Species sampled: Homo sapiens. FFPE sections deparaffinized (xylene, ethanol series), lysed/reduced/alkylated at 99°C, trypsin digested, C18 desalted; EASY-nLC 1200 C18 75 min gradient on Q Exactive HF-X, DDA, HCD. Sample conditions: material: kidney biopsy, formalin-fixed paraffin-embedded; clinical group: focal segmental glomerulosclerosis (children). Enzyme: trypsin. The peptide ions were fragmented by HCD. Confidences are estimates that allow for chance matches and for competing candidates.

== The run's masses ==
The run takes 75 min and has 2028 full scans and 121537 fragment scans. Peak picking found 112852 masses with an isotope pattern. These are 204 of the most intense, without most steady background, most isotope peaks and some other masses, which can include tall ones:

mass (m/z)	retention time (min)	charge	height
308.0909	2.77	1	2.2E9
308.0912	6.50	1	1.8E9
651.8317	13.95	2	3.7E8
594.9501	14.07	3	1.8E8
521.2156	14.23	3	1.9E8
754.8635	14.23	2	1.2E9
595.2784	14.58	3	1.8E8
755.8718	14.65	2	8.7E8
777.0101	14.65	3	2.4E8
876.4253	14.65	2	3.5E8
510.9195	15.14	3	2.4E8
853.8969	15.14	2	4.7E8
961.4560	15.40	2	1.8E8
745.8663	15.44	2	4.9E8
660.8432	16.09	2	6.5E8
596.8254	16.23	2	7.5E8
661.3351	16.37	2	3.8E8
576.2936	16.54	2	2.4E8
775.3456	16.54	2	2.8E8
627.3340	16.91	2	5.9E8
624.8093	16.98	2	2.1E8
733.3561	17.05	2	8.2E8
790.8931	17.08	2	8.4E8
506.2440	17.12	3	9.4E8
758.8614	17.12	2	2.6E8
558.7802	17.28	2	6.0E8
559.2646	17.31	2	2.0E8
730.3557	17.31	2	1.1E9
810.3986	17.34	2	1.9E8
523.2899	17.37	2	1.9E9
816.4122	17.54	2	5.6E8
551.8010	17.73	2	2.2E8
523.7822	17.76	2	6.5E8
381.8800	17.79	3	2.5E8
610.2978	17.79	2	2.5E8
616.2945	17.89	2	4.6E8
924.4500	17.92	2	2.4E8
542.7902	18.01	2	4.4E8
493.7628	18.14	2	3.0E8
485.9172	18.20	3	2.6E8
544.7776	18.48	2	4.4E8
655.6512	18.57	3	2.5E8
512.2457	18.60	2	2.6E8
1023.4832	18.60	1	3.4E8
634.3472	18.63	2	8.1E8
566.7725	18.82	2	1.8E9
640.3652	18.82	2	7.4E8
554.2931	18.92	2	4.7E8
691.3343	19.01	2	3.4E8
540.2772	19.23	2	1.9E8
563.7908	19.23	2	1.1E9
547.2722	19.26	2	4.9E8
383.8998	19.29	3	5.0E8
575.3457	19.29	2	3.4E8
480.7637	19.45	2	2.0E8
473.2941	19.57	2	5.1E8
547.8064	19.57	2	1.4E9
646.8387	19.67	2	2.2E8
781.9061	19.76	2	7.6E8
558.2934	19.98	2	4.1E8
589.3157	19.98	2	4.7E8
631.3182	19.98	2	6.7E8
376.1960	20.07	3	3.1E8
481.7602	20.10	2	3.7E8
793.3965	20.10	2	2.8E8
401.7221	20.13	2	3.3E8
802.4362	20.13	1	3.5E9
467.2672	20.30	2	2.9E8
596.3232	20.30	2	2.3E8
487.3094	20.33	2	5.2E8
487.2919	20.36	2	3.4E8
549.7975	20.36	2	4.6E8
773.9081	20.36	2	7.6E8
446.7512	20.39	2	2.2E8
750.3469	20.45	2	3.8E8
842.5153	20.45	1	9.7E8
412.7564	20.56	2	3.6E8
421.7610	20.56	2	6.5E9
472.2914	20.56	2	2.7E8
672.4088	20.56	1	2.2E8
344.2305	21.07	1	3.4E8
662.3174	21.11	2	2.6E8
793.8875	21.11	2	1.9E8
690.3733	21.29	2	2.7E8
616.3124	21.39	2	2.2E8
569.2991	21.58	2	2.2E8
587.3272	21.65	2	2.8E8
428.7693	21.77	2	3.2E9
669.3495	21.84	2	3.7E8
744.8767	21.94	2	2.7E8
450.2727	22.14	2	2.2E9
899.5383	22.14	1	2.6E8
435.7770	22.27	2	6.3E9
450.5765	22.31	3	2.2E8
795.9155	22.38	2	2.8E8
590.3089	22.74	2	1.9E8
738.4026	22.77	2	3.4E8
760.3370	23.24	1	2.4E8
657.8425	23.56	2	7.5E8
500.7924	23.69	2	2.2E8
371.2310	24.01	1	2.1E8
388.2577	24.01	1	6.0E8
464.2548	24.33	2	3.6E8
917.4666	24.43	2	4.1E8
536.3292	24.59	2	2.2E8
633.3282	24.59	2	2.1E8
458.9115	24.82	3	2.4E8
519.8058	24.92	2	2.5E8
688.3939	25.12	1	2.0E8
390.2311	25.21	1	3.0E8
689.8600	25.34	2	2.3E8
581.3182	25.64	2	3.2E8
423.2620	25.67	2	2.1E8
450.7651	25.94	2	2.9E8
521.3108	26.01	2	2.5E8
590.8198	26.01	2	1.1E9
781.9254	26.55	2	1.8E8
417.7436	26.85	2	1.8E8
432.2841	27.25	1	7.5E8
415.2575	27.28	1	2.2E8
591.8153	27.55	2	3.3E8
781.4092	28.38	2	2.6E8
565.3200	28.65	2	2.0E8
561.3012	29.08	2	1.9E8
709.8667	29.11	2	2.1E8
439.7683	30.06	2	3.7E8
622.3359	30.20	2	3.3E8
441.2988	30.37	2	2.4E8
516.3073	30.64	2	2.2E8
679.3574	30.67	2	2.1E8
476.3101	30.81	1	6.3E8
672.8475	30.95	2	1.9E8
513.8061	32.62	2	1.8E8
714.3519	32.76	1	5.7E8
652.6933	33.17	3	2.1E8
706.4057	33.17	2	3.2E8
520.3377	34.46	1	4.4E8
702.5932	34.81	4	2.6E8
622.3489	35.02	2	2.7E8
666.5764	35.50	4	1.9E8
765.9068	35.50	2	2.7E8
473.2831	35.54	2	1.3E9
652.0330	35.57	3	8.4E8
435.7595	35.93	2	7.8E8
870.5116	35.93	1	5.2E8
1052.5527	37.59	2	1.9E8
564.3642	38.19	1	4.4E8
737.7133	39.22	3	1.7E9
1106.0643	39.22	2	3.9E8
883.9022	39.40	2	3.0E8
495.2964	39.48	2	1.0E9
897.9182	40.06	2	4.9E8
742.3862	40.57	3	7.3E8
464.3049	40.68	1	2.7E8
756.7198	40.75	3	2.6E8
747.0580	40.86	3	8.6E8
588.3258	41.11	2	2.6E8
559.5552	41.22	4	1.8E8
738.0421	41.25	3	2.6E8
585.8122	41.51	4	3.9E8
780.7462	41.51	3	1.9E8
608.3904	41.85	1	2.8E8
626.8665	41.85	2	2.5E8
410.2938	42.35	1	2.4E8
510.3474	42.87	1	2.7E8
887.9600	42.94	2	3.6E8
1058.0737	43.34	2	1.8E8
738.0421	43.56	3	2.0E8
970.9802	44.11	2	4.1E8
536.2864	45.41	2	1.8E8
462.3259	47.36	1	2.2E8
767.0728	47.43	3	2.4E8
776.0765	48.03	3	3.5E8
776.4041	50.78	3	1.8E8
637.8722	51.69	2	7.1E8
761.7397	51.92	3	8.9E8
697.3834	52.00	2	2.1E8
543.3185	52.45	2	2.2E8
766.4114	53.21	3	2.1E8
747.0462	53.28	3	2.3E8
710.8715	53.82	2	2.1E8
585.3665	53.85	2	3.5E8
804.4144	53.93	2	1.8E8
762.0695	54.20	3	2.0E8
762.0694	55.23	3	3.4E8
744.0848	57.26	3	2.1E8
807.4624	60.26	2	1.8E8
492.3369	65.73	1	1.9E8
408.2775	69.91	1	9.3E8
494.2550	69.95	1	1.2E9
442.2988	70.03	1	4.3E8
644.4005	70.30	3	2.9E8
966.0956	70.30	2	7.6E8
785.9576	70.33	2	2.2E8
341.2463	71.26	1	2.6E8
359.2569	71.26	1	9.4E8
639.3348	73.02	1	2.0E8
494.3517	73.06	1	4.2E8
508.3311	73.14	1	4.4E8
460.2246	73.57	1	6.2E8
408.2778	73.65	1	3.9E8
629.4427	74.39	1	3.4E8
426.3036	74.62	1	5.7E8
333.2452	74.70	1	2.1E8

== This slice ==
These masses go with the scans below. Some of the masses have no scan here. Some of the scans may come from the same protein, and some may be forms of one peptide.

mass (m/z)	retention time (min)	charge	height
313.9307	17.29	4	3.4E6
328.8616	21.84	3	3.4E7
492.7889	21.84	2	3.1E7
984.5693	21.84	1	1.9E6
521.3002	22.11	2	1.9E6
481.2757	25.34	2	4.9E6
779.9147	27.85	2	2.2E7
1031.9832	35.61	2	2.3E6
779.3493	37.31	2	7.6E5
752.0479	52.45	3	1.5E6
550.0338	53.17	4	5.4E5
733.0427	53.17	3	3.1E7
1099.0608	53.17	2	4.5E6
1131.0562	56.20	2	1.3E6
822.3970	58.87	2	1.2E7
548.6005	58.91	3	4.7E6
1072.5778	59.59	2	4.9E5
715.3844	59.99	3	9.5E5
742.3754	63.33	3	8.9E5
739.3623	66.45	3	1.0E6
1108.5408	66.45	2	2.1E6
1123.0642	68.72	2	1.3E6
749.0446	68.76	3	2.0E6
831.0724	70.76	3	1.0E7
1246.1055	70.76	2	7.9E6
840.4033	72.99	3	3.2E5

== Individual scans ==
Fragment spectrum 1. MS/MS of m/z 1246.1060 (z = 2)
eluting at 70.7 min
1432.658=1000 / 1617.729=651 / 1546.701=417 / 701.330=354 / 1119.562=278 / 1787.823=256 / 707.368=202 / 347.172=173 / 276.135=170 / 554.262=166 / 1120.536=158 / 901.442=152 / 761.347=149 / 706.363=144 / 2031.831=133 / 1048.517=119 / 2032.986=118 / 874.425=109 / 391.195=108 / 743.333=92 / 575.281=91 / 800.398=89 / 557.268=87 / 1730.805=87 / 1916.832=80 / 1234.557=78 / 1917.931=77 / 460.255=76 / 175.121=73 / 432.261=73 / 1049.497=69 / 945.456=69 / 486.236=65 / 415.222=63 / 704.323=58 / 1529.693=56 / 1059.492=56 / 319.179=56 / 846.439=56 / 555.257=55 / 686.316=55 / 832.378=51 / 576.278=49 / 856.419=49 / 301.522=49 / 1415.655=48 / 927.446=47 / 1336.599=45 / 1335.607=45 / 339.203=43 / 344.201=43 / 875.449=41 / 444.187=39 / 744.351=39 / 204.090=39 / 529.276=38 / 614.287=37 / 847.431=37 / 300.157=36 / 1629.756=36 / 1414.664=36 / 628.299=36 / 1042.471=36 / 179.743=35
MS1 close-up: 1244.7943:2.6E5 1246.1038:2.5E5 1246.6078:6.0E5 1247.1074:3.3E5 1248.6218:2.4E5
Sequence: AGFALDEGIANPTDAFTVFYSER
Chance of being right: 99%
Also possible: none
Source protein: Aminoacylase-1 (ACY1, Q03154)
Annotation:
- y1, 175.121
- b3, 276.135
- int ALD, 300.157
- a4, 319.179
- b4, 347.172
- y3, 391.195
- a5, 432.261
- b5, 460.255
- y4, 554.262
- b6-H2O, 557.268
- b6, 575.281
- b7-H2O, 686.316
- y5, 701.330
- b7, 704.323
- b8-H2O, 743.333
- b8, 761.347
- y6, 800.398
- a9, 846.439
- b9-H2O, 856.419
- b9, 874.425
- y7, 901.442
- b10-H2O, 927.446
- b10, 945.456
- b11-NH3, 1042.471
- y8, 1048.517
- b11, 1059.492
- y9, 1119.562
- y10, 1234.557
- y11, 1335.607
- y11+i, 1336.599
- y12-H2O, 1414.664
- y12-NH3, 1415.655
- y12, 1432.658
- y13-NH3, 1529.693
- y13, 1546.701
- y14, 1617.729
- y15, 1730.805

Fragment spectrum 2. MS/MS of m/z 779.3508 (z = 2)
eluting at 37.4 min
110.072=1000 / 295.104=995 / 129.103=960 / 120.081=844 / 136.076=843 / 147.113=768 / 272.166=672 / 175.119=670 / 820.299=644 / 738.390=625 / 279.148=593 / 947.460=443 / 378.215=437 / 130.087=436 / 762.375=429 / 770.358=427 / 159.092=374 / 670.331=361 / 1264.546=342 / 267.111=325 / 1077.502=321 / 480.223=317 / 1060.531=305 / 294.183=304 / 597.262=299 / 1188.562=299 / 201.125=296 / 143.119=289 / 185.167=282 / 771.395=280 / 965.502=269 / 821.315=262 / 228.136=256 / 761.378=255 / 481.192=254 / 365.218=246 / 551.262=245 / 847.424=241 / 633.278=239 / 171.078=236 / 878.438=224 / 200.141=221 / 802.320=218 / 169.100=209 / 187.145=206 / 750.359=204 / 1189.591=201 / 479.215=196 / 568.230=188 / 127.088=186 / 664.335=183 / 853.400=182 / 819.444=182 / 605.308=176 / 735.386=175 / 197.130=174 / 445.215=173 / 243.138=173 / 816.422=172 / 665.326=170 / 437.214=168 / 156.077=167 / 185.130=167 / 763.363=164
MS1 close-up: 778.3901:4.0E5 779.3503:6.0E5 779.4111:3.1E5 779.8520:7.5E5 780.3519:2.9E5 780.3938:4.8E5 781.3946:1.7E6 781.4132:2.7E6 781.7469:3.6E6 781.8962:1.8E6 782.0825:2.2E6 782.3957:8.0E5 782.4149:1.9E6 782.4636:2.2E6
Sequence: [Formyl]-EHWSHDPFEAFK
Chance of being right: 80%
Also possible: something else, probability 20%
Source protein: Aminoacylase-1 (ACY1, Q03154), if the peptide is right
Annotation:
- imm. H, 110.072
- imm. F, 120.081
- y1-H2O, 129.103
- y1-NH3, 130.087
- y1, 147.113
- imm. W, 159.092
- a2, 267.111
- y2, 294.183
- b2, 295.104
- y3, 365.218
- b3, 481.192
- y6, 738.390
- b6, 820.299
- y7, 853.400
- y9, 1077.502

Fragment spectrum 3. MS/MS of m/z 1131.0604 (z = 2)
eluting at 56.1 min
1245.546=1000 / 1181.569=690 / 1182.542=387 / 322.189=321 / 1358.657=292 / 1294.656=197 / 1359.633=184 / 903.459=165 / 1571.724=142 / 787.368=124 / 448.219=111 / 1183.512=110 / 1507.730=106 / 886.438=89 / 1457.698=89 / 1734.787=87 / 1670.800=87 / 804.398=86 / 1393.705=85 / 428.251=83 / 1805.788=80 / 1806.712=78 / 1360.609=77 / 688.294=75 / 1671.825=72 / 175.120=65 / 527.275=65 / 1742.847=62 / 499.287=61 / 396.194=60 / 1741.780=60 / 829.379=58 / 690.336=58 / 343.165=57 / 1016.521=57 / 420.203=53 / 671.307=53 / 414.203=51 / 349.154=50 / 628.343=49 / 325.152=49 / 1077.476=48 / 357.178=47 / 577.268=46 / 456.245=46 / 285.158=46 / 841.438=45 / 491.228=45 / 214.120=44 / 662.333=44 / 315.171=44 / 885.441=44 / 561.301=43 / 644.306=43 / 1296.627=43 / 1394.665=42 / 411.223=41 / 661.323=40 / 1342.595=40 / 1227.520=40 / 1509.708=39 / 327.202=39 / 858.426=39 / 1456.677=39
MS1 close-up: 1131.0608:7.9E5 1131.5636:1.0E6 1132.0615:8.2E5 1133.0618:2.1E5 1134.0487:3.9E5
Sequence: LEGGVAYNVIPATM[Oxidation]SASFDFR
Chance of being right: 99%
Also possible: none
Source protein: Aminoacylase-1 (ACY1, Q03154)
Annotation:
- y1, 175.120
- y2, 322.189
- int NVI, 327.202
- b4, 357.178
- int VAYN, 448.219
- b5, 456.245
- a6, 499.287
- b6, 527.275
- y5, 671.307
- b7, 690.336
- b8-NH3, 787.368
- b8, 804.398
- y7, 829.379
- b9-H2O, 885.441
- b9-NH3, 886.438
- b9, 903.459
- b10, 1016.521
- y9, 1077.476
- y11-H2O, 1227.520
- y11, 1245.546
- y12, 1358.657
- y13-CH4SO, 1393.705
- y13, 1457.698
- y14, 1571.724
- y15-CH4SO, 1670.800
- y15, 1734.787

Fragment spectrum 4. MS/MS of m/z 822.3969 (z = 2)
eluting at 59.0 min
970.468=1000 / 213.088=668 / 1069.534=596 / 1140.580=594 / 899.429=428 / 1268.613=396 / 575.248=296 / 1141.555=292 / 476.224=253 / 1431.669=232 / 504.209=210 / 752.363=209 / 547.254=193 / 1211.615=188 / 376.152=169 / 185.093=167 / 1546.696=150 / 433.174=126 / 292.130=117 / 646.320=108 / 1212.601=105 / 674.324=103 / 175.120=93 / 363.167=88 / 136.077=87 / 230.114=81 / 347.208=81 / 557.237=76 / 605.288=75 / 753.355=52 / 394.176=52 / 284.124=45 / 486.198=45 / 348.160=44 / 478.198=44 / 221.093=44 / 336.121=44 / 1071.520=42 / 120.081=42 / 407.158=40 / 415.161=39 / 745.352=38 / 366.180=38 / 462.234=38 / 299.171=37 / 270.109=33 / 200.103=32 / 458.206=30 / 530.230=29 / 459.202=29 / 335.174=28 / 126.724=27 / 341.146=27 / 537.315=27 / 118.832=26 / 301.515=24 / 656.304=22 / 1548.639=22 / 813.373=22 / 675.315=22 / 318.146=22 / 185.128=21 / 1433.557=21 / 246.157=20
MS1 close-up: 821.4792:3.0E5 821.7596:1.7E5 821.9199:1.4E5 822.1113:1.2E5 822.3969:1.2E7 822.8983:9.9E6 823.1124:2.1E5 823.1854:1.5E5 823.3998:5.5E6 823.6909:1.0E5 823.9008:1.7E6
Sequence: PDYGAAVAFFEETAR
Chance of being right: 99%
Also possible: none
Source protein: Aminoacylase-1 (ACY1, Q03154)
Annotation:
- imm. F, 120.081
- imm. Y, 136.077
- y1, 175.120
- a2, 185.093
- int GAA, 200.103
- b2, 213.088
- int YG, 221.093
- y2, 246.157
- int YGA, 292.130
- int GAAV, 299.171
- int DYG, 336.121
- y3, 347.208
- a3, 348.160
- int YGAA, 363.167
- int AFF, 366.180
- b3, 376.152
- int DYGA, 407.158
- b4-H2O, 415.161
- b4, 433.174
- b5-H2O, 486.198
- b5, 504.209
- a6, 547.254
- b6-H2O, 557.237
- b6, 575.248
- y5, 605.288
- a7, 646.320
- b7-H2O, 656.304
- b7, 674.324
- b8, 745.352
- y6, 752.363
- precursor-H2O²⁺, 813.373
- y7, 899.429
- y8, 970.468
- y9, 1069.534
- y10, 1140.580
- y11, 1211.615
- y12, 1268.613
- y13, 1431.669
- y14, 1546.696

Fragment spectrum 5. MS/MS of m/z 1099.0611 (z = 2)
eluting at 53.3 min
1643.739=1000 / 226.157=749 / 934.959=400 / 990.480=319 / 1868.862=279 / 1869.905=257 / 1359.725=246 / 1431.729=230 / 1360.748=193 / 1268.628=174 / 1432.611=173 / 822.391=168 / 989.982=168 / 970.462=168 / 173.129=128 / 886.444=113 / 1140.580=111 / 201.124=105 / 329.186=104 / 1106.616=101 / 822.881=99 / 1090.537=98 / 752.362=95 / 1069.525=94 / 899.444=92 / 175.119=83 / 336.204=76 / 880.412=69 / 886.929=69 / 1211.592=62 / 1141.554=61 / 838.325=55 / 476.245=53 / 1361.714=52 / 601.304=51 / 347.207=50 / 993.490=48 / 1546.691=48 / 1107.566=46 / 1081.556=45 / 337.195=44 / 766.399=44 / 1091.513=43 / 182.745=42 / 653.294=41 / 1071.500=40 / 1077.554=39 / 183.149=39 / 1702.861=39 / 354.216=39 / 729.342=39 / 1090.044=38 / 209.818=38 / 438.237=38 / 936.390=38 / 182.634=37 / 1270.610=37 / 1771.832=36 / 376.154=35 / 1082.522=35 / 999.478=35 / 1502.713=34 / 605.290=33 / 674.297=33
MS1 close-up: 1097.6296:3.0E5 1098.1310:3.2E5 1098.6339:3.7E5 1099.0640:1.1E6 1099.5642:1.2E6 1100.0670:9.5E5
Compared with scan 4, this peptide measures about 553.33 Da heavier. Recurring here: scan 4's y5, y6, y8, y9, y10, y11, y12 and y14. Shifted by that mass: that scan's b2 to 766.399 (b7 here).
Sequence: TVQPKPDYGAAVAFFEETAR
Chance of being right: 99%
Also possible: none
Source protein: Aminoacylase-1 (ACY1, Q03154)
Annotation:
- a2, 173.129
- y1, 175.119
- b2, 201.124
- int PK, 226.157
- b3, 329.186
- y3, 347.207
- int QPK, 354.216
- int PKPD, 438.237
- y4, 476.245
- y5, 605.290
- y6, 752.362
- b7, 766.399
- y15²⁺, 822.391
- y16²⁺, 886.444
- y17²⁺, 934.959
- y8, 970.462
- y18-H2O²⁺, 989.982
- y18-NH3²⁺, 990.480
- y9, 1069.525
- precursor-H2O²⁺, 1090.044
- precursor-NH3²⁺, 1090.537
- y10, 1140.580
- y11, 1211.592
- y12, 1268.628
- y14, 1546.691
- y15, 1643.739
- y16, 1771.832

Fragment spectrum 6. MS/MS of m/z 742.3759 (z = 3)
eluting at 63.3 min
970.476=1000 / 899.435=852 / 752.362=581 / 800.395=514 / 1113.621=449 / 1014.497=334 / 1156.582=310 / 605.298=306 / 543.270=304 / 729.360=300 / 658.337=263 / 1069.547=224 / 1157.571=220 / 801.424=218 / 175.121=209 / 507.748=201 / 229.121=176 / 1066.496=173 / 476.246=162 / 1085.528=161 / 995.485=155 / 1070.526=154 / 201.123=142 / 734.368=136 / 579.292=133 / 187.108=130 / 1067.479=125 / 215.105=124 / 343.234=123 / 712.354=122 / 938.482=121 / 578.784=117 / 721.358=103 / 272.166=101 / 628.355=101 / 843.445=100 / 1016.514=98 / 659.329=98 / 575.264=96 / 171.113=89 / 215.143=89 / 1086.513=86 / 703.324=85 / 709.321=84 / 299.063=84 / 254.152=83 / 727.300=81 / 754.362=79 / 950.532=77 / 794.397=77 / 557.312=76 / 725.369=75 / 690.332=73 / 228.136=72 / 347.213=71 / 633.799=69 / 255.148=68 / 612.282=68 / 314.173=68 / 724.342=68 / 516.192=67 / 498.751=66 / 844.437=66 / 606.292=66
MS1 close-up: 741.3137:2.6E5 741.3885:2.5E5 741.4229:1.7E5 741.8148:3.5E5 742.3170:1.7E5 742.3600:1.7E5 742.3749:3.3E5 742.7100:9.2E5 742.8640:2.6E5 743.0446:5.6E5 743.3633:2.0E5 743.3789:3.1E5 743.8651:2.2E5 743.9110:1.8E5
Against scan 5, the neutral mass is about 28.00 Da heavier. The peaks in common include that scan's y1, y3, y4, y5, y6, y8 and y9. Moved by the same mass: that scan's b2 to 229.121, b7 to 794.397.
Sequence: [Formyl]-TVQPKPDYGAAVAFFEETAR
Chance of being right: 55%
Also possible: T[Formyl]VQPKPDYGAAVAFFEETAR, probability 10%; something else, probability 35%
The fragments leave the site open.
Source protein: Aminoacylase-1 (ACY1, Q03154), if the peptide is right
Annotation for the leading candidate:
- int AV, 171.113
- y1, 175.121
- a2, 201.123
- int VQ, 228.136
- b2, 229.121
- y3, 347.213
- y4, 476.246
- b9-H2O²⁺, 498.751
- b9²⁺, 507.748
- b10²⁺, 543.270
- b11²⁺, 578.784
- y5, 605.298
- y6, 752.362
- b7, 794.397
- y7, 899.435
- y8, 970.476
- b9, 1014.497
- y9, 1069.547
- b10, 1085.528
- b11, 1156.582

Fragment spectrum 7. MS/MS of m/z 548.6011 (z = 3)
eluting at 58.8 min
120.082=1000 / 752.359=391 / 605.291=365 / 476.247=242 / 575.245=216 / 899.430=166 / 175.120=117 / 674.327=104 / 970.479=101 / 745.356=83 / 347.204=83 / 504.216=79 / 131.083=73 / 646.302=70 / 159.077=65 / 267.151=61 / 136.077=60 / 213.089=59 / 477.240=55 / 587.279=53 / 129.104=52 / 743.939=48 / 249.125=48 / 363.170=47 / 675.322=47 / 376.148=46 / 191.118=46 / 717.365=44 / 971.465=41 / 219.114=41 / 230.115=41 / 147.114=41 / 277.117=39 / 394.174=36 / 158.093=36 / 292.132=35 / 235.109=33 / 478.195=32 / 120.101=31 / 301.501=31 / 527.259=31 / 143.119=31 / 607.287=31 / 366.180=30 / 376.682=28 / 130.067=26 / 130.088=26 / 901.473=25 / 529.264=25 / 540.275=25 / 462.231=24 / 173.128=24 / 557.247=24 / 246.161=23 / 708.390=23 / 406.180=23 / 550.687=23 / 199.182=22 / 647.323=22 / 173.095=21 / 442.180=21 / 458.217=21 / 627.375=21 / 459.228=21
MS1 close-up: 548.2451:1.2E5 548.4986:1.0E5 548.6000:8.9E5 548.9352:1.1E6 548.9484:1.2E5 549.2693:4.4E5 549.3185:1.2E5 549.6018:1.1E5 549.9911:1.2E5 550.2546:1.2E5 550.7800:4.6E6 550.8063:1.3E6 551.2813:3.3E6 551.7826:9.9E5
Same neutral mass as scan 4, in a different charge state and at about the same time. Shared peaks include that scan's b8, y1, y2, y3, y5, y6, y7 and y8.
Sequence: PDYGAAVAFFEETAR
Chance of being right: 99%
Also possible: none
Source protein: Aminoacylase-1 (ACY1, Q03154)
Annotation:
- imm. F, 120.082
- imm. Y, 136.077
- y1-NH3, 158.093
- y1, 175.120
- int AF-CO, 191.118
- b2, 213.089
- int AF, 219.114
- y4-NH3²⁺, 230.115
- y2, 246.161
- int YGA, 292.132
- y3, 347.204
- int YGAA, 363.170
- int AFF, 366.180
- b3, 376.148
- y6²⁺, 376.682
- y4-NH3, 459.228
- y4, 476.247
- b5, 504.216
- b6-H2O, 557.247
- b6, 575.245
- y5-H2O, 587.279
- y5, 605.291
- b7, 674.327
- b8, 745.356
- y6, 752.359
- y7, 899.430
- y8, 970.479

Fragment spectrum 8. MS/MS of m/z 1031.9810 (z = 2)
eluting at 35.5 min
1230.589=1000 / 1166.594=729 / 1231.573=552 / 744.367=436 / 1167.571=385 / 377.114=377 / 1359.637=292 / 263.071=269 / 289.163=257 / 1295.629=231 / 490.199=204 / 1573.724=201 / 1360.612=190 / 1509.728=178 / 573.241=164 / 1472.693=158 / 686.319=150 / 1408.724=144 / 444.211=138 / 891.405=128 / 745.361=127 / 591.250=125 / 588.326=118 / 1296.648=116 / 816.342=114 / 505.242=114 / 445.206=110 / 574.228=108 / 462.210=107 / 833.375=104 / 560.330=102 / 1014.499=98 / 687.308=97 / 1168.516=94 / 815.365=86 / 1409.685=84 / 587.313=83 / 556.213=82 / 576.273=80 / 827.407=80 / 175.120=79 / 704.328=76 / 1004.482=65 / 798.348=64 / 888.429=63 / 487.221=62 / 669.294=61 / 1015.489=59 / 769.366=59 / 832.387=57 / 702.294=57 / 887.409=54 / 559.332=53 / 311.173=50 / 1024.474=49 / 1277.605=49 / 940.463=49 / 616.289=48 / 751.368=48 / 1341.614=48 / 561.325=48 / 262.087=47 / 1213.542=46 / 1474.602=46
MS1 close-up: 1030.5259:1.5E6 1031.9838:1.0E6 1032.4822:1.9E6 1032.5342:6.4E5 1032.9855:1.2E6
Sequence: DM[Oxidation]NLTLEPEIM[Oxidation]PAATDNR
Chance of being right: 99%
Also possible: none
Source protein: Aminoacylase-1 (ACY1, Q03154)
Annotation:
- y1, 175.120
- int M[Oxidation]N, 262.087
- b2, 263.071
- y2, 289.163
- b3, 377.114
- y4-H2O, 487.221
- b4, 490.199
- y4, 505.242
- b5-H2O, 573.241
- b5-NH3, 574.228
- y5, 576.273
- b5, 591.250
- b6-H2O, 686.319
- b6-NH3, 687.308
- b6, 704.328
- y7, 744.367
- b7-H2O, 815.365
- b7-NH3, 816.342
- y8-CH4SO, 827.407
- b7, 833.375
- y8, 891.405
- y9, 1004.482
- y11-NH3, 1213.542
- y11, 1230.589
- y12-CH4SO, 1295.629
- y12-H2O, 1341.614
- y12, 1359.637
- y13, 1472.693
- y14, 1573.724

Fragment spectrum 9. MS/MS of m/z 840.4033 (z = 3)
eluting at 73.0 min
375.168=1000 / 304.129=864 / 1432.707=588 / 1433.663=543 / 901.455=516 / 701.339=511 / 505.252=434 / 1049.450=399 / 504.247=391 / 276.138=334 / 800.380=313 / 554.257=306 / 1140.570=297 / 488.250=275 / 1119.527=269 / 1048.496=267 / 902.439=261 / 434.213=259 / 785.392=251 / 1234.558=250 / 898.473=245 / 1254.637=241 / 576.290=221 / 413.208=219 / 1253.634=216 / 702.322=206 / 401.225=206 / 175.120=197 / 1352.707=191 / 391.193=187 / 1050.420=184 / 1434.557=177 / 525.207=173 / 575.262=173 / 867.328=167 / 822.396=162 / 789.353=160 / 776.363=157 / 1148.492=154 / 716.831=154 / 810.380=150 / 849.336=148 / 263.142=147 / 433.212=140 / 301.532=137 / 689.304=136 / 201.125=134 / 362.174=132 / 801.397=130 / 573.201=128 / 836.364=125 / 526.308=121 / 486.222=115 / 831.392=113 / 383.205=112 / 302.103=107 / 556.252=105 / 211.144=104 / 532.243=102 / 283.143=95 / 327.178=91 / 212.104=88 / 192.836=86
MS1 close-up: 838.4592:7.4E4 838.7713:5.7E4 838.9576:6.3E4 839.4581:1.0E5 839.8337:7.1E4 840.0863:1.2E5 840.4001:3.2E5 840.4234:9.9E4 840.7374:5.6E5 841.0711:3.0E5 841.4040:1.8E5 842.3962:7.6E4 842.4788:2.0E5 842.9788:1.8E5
Relative to scan 1, this peptide measures about 27.99 Da heavier. Recurring here: scan 1's y1, y3, y4, y6, y7, y8 and y10. Shifted by that mass: scan 1's b3 to 304.129, b4 to 375.168, b5 to 488.250, b8 to 789.353.
Sequence: [Formyl]-AGFALDEGIANPTDAFTVFYSER
Chance of being right: 90%
Also possible: none
Source protein: Aminoacylase-1 (ACY1, Q03154)
Annotation:
- y1, 175.120
- a3, 276.138
- b3, 304.129
- b4, 375.168
- y3, 391.193
- b5, 488.250
- int PTDAF, 532.243
- y4, 554.257
- y12²⁺, 716.831
- b8, 789.353
- y6, 800.380
- y7, 901.455
- b9, 902.439
- y8, 1048.496
- y9, 1119.527
- y10, 1234.558

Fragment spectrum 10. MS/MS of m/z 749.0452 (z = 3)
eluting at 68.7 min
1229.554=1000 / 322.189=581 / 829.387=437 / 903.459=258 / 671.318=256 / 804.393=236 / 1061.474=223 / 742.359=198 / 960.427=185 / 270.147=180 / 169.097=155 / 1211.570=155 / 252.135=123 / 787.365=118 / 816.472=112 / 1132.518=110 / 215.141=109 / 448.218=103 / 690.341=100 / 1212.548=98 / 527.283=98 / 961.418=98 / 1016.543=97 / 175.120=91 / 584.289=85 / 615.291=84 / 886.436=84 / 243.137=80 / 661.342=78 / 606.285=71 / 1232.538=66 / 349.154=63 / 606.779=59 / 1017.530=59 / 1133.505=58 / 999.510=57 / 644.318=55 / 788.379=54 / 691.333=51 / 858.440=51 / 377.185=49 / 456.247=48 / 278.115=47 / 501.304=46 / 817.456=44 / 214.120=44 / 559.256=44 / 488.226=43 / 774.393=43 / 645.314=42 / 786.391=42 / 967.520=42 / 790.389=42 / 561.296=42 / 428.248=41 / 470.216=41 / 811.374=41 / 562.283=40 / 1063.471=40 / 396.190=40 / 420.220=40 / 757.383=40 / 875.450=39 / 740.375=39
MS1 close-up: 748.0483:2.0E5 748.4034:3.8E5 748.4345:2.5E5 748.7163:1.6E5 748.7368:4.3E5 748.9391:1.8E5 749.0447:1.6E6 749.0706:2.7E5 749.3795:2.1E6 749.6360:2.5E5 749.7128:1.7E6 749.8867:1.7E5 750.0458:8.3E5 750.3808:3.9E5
Relative to scan 3, this peptide measures about 15.99 Da lighter. Recurring here: scan 3's b7, b8, b9, b10, y1, y2, y5 and y7. Moved by the same mass: that scan's y9 to 1061.474, y11 to 1229.554.
Sequence: LEGGVAYNVIPATMSASFDFR
Chance of being right: 99%
Also possible: none
Source protein: Aminoacylase-1 (ACY1, Q03154)
Annotation:
- int PA, 169.097
- y1, 175.120
- int NV, 214.120
- a2, 215.141
- b2, 243.137
- int PAT-H2O, 252.135
- int PAT, 270.147
- int YN, 278.115
- y2, 322.189
- int AYN, 349.154
- int YNV, 377.185
- int VAYN, 448.218
- b5, 456.247
- b6, 527.283
- int PATMSA, 559.256
- y4, 584.289
- y11-H2O²⁺, 606.285
- y11-NH3²⁺, 606.779
- y11²⁺, 615.291
- y5, 671.318
- b7, 690.341
- y6, 742.359
- b8-H2O, 786.391
- b8-NH3, 787.365
- b8, 804.393
- y7-H2O, 811.374
- y7, 829.387
- b9-NH3, 886.436
- b9, 903.459
- y8, 960.427
- b10-NH3, 999.510
- b10, 1016.543
- y9, 1061.474
- y10, 1132.518
- y11-H2O, 1211.570
- y11-NH3, 1212.548
- y11, 1229.554

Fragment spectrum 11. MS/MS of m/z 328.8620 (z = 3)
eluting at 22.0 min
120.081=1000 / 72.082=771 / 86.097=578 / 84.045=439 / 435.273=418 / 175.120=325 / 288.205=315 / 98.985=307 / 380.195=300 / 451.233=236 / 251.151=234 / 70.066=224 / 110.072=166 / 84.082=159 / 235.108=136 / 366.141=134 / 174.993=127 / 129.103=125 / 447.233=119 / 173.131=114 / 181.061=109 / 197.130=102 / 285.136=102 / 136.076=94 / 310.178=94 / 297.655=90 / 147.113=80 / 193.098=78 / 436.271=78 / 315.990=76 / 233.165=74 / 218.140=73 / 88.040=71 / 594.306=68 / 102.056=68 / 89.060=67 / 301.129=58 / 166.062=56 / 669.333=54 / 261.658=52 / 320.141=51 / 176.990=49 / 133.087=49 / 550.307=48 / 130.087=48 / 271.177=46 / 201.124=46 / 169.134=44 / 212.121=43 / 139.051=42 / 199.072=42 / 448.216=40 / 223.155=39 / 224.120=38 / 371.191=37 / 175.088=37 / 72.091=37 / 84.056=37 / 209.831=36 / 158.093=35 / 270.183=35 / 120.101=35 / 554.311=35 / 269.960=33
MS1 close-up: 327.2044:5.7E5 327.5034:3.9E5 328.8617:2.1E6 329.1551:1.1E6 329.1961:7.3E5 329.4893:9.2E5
Sequence: LHEAVFLR
Chance of being right: 99%
Also possible: none
Source protein: Aminoacylase-1 (ACY1, Q03154)
Annotation:
- imm. V, 72.082
- imm. E-H2O, 84.045
- imm. L/I, 86.097
- imm. E, 102.056
- imm. H, 110.072
- imm. F, 120.081
- y1-NH3, 158.093
- y1, 175.120
- y3²⁺, 218.140
- a2, 223.155
- b2, 251.151
- y2-NH3, 271.177
- y2, 288.205
- b3, 380.195
- y3, 435.273
- b4, 451.233
- b5, 550.307

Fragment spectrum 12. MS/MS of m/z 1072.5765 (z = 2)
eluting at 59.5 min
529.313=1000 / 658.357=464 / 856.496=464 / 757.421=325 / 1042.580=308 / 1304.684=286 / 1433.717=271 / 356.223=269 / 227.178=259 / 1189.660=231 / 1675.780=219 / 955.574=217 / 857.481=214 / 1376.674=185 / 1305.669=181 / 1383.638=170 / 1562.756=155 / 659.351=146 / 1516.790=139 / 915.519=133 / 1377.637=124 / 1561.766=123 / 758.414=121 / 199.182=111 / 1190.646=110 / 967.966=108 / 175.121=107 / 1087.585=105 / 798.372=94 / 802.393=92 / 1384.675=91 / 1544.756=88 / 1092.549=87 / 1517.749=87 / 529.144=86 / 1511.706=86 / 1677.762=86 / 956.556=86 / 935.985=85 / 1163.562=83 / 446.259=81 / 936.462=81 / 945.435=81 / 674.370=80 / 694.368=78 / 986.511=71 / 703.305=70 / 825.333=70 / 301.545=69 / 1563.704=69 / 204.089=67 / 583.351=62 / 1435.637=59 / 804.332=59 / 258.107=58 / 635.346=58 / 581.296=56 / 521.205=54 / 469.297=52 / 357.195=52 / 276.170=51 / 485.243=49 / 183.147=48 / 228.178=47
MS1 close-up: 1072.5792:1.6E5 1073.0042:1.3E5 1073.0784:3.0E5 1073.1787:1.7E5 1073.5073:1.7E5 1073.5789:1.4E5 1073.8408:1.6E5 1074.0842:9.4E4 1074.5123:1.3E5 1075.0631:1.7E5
Sequence: ILELNQEDFSVVVEPGVTR
Chance of being right: 99%
Also possible: none
Source protein: Probable D-lactate dehydrogenase, mitochondrial (LDHD, Q86WU2)
Annotation:
- y1, 175.121
- a2, 199.182
- b2, 227.178
- y2, 276.170
- b3, 356.223
- b4, 469.297
- y5, 529.313
- b5, 583.351
- y6, 658.357
- b6-NH3, 694.368
- y7, 757.421
- y8, 856.496
- y9, 955.574
- y10, 1042.580
- y11, 1189.660
- y12, 1304.684
- y13, 1433.717
- y14-NH3, 1544.756
- y14, 1561.766
- y14+i, 1562.756

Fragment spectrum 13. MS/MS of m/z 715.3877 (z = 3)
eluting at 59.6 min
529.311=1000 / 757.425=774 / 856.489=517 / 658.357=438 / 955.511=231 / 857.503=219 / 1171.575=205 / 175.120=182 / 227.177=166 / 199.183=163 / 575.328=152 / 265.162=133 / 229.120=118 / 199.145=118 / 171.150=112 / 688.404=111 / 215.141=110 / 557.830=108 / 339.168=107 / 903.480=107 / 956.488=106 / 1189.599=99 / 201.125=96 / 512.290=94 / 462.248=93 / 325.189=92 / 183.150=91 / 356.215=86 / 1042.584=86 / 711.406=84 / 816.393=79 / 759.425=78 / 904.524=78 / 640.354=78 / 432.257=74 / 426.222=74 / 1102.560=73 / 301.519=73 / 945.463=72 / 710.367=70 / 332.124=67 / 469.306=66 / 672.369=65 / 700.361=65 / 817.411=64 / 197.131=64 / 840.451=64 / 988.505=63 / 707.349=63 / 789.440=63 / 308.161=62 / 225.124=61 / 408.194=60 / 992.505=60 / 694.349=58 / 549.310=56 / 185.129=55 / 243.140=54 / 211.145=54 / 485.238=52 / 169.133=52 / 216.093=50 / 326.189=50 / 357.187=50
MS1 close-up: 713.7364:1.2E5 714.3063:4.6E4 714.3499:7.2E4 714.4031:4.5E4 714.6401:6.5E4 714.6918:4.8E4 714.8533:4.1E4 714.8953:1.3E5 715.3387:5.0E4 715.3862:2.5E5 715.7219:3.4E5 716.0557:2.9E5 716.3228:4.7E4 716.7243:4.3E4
Same neutral mass as scan 12, in a different charge state and at about the same time. Recurring here: that scan's b3, b4, y1, y5, y6, y7, y8 and y10.
Sequence: ILELNQEDFSVVVEPGVTR
Chance of being right: 99%
Also possible: none
Source protein: Probable D-lactate dehydrogenase, mitochondrial (LDHD, Q86WU2)
Annotation:
- int VV-CO, 171.150
- y1, 175.120
- int VV, 199.145
- a2, 199.183
- int VT, 201.125
- b2, 227.177
- int VE, 229.120
- y5²⁺, 265.162
- b3, 356.215
- y4, 432.257
- b4, 469.306
- int ELNQ, 485.238
- y5-NH3, 512.290
- y5, 529.311
- y6, 658.357
- b6, 711.406
- y7, 757.425
- b7, 840.451
- y8, 856.489
- y10, 1042.584
- b9, 1102.560
- b10-H2O, 1171.575

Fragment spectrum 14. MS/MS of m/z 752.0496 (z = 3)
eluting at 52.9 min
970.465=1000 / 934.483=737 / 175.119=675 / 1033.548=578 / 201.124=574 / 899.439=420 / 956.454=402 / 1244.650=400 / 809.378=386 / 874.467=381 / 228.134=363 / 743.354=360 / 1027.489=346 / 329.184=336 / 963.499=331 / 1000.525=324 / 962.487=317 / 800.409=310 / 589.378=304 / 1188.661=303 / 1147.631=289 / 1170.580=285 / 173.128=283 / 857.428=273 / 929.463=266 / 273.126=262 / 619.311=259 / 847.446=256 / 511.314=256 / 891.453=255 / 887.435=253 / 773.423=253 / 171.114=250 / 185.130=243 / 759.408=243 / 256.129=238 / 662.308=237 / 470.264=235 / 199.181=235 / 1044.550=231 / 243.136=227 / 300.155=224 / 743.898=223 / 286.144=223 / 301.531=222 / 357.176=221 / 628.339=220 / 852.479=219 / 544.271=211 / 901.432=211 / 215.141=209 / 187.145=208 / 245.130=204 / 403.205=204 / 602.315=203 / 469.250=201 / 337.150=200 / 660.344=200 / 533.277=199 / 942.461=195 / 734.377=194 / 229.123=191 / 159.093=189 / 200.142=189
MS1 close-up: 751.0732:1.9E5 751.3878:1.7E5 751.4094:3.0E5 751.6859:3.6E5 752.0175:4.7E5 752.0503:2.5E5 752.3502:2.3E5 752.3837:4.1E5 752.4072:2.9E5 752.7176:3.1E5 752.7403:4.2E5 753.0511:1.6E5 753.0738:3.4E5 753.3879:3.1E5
Sequence: TVQPKPDYGAAVAFFEE[Carbamidomethyl]TAR
Chance of being right: 35%
Also possible: something else, probability 65%
Source protein: Aminoacylase-1 (ACY1, Q03154), if the peptide is right
Annotation:
- a2, 173.128
- y1, 175.119
- b2, 201.124
- b3, 329.184
- y4, 533.277
- y5, 662.308
- y6, 809.378
- b8, 929.463
- y7, 956.454
- y8, 1027.489

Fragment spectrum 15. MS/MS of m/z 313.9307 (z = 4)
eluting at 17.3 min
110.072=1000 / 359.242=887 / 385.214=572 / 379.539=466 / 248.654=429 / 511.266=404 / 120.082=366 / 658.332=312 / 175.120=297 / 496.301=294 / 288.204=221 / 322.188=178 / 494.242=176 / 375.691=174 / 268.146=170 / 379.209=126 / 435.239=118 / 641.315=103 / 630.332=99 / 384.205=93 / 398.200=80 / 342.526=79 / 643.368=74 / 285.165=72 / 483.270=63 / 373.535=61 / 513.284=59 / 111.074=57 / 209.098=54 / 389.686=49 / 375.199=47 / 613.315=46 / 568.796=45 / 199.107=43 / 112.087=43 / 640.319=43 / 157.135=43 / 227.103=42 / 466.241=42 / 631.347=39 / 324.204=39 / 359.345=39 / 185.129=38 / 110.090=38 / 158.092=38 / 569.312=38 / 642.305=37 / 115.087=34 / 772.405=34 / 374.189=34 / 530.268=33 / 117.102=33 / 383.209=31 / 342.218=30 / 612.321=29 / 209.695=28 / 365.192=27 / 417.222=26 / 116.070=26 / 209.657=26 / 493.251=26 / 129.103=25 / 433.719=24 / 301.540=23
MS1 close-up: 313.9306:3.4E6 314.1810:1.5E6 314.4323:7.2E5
Sequence: VQRPEFHALR
Chance of being right: 99%
Also possible: none
Source protein: Aminoacylase-1 (ACY1, Q03154)
Annotation:
- imm. H, 110.072
- imm. H+i, 111.074
- imm. R-NH3, 112.087
- imm. F, 120.082
- int AL-CO, 157.135
- y1-NH3, 158.092
- y1, 175.120
- int AL, 185.129
- int PE-CO, 199.107
- int PE, 227.103
- y4²⁺, 248.654
- y2, 288.204
- y5²⁺, 322.188
- y3-NH3, 342.218
- y8³⁺, 342.526
- y3, 359.242
- b6²⁺, 379.209
- y9³⁺, 385.214
- y7²⁺, 435.239
- y4, 496.301
- int QRPE, 511.266
- y8²⁺, 513.284
- y9-NH3²⁺, 568.796
- y5, 643.368
- y6, 772.405

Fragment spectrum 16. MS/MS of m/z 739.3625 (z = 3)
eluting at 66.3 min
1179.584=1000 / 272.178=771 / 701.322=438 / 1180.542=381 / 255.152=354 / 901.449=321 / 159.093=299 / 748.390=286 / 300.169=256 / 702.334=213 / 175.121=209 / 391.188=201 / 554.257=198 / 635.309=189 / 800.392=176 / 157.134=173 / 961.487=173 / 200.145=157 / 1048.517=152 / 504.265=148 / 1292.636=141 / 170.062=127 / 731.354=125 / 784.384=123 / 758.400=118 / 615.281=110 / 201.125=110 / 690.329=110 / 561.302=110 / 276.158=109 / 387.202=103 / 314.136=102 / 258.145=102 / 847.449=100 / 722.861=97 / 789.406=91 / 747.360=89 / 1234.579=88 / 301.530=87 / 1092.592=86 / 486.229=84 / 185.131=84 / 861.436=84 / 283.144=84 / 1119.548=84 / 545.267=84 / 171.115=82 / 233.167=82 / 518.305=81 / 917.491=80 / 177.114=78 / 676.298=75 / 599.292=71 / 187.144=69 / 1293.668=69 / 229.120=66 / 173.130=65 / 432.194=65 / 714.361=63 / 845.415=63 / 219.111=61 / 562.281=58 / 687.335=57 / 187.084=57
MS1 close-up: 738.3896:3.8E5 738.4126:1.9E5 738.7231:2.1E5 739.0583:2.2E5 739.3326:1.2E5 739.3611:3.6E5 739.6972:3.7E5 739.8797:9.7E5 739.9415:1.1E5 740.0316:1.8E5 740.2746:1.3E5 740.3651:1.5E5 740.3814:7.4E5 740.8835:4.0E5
Against scan 1, this peptide measures about 275.13 Da lighter. Shared peaks include scan 1's y3, y4, y5, y6, y7, y8, y9 and y10. Shifted by that mass: that scan's b9 to 599.292 (b6 here).
Sequence: ALDEGIANPTDAFTVFYSER
Chance of being right: 99%
Also possible: none
Source protein: Aminoacylase-1 (ACY1, Q03154)
Annotation:
- a2, 157.134
- y1, 175.121
- b2, 185.131
- int PTD, 314.136
- y3, 391.188
- b5, 486.229
- y4, 554.257
- b6, 599.292
- y5, 701.322
- b8, 784.384
- y6, 800.392
- y7, 901.449
- y8, 1048.517
- y9, 1119.548
- y10, 1234.579

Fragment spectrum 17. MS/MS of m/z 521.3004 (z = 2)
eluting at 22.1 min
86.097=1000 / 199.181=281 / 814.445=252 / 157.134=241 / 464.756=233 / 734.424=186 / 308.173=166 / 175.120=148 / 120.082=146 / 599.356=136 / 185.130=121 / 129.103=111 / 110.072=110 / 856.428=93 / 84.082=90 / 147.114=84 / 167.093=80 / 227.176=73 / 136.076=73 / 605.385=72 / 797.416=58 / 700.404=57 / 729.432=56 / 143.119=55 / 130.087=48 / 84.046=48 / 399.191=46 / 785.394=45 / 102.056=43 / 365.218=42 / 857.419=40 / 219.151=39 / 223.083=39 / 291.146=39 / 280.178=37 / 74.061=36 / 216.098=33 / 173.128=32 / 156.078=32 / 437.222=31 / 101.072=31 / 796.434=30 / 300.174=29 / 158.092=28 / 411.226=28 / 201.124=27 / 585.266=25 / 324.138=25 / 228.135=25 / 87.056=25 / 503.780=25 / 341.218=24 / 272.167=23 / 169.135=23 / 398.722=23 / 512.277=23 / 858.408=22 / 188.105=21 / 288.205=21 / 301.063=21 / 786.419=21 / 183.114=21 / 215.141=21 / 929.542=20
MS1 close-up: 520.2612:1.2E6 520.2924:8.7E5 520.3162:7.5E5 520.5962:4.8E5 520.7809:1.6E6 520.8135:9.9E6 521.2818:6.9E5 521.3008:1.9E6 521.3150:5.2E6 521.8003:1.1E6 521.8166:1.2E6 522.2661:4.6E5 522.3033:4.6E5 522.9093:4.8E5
Sequence: none found

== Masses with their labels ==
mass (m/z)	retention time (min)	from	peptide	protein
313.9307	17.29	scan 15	VQRPEFHALR	ACY1
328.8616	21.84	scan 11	LHEAVFLR	ACY1
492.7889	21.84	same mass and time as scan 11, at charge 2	LHEAVFLR	ACY1
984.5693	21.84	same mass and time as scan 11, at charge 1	LHEAVFLR	ACY1
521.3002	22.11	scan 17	unassigned	-
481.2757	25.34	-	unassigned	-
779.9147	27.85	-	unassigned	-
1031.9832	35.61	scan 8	DM[Oxidation]NLTLEPEIM[Oxidation]PAATDNR	ACY1
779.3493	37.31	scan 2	[Formyl]-EHWSHDPFEAFK (uncertain)	ACY1, if the peptide is right
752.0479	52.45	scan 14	TVQPKPDYGAAVAFFEE[Carbamidomethyl]TAR (only a guess)	ACY1, if the peptide is right
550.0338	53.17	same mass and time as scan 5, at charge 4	TVQPKPDYGAAVAFFEETAR	ACY1
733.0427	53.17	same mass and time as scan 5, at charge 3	TVQPKPDYGAAVAFFEETAR	ACY1
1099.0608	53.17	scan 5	TVQPKPDYGAAVAFFEETAR	ACY1
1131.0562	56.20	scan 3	LEGGVAYNVIPATM[Oxidation]SASFDFR	ACY1
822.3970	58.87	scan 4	PDYGAAVAFFEETAR	ACY1
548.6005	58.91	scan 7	PDYGAAVAFFEETAR	ACY1
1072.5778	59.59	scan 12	ILELNQEDFSVVVEPGVTR	LDHD
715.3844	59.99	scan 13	ILELNQEDFSVVVEPGVTR	LDHD
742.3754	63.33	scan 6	[Formyl]-TVQPKPDYGAAVAFFEETAR (uncertain)	ACY1, if the peptide is right
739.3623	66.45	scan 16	ALDEGIANPTDAFTVFYSER	ACY1
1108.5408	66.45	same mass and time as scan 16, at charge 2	ALDEGIANPTDAFTVFYSER	ACY1
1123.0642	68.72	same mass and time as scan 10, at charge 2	LEGGVAYNVIPATMSASFDFR	ACY1
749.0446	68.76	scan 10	LEGGVAYNVIPATMSASFDFR	ACY1
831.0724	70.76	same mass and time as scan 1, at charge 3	AGFALDEGIANPTDAFTVFYSER	ACY1
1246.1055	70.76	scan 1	AGFALDEGIANPTDAFTVFYSER	ACY1
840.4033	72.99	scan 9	[Formyl]-AGFALDEGIANPTDAFTVFYSER	ACY1

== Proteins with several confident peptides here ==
- Scans 1, 3, 4, 5, 7, 8, 9, 10, 11, 15 and 16: 8 peptides of Aminoacylase-1 (ACY1, Q03154). These scans cover residues 24-43, 159-191, 256-276, 333-350 and 379-386 of its 408 residues. Scans 2, 6 and 14 may belong here too.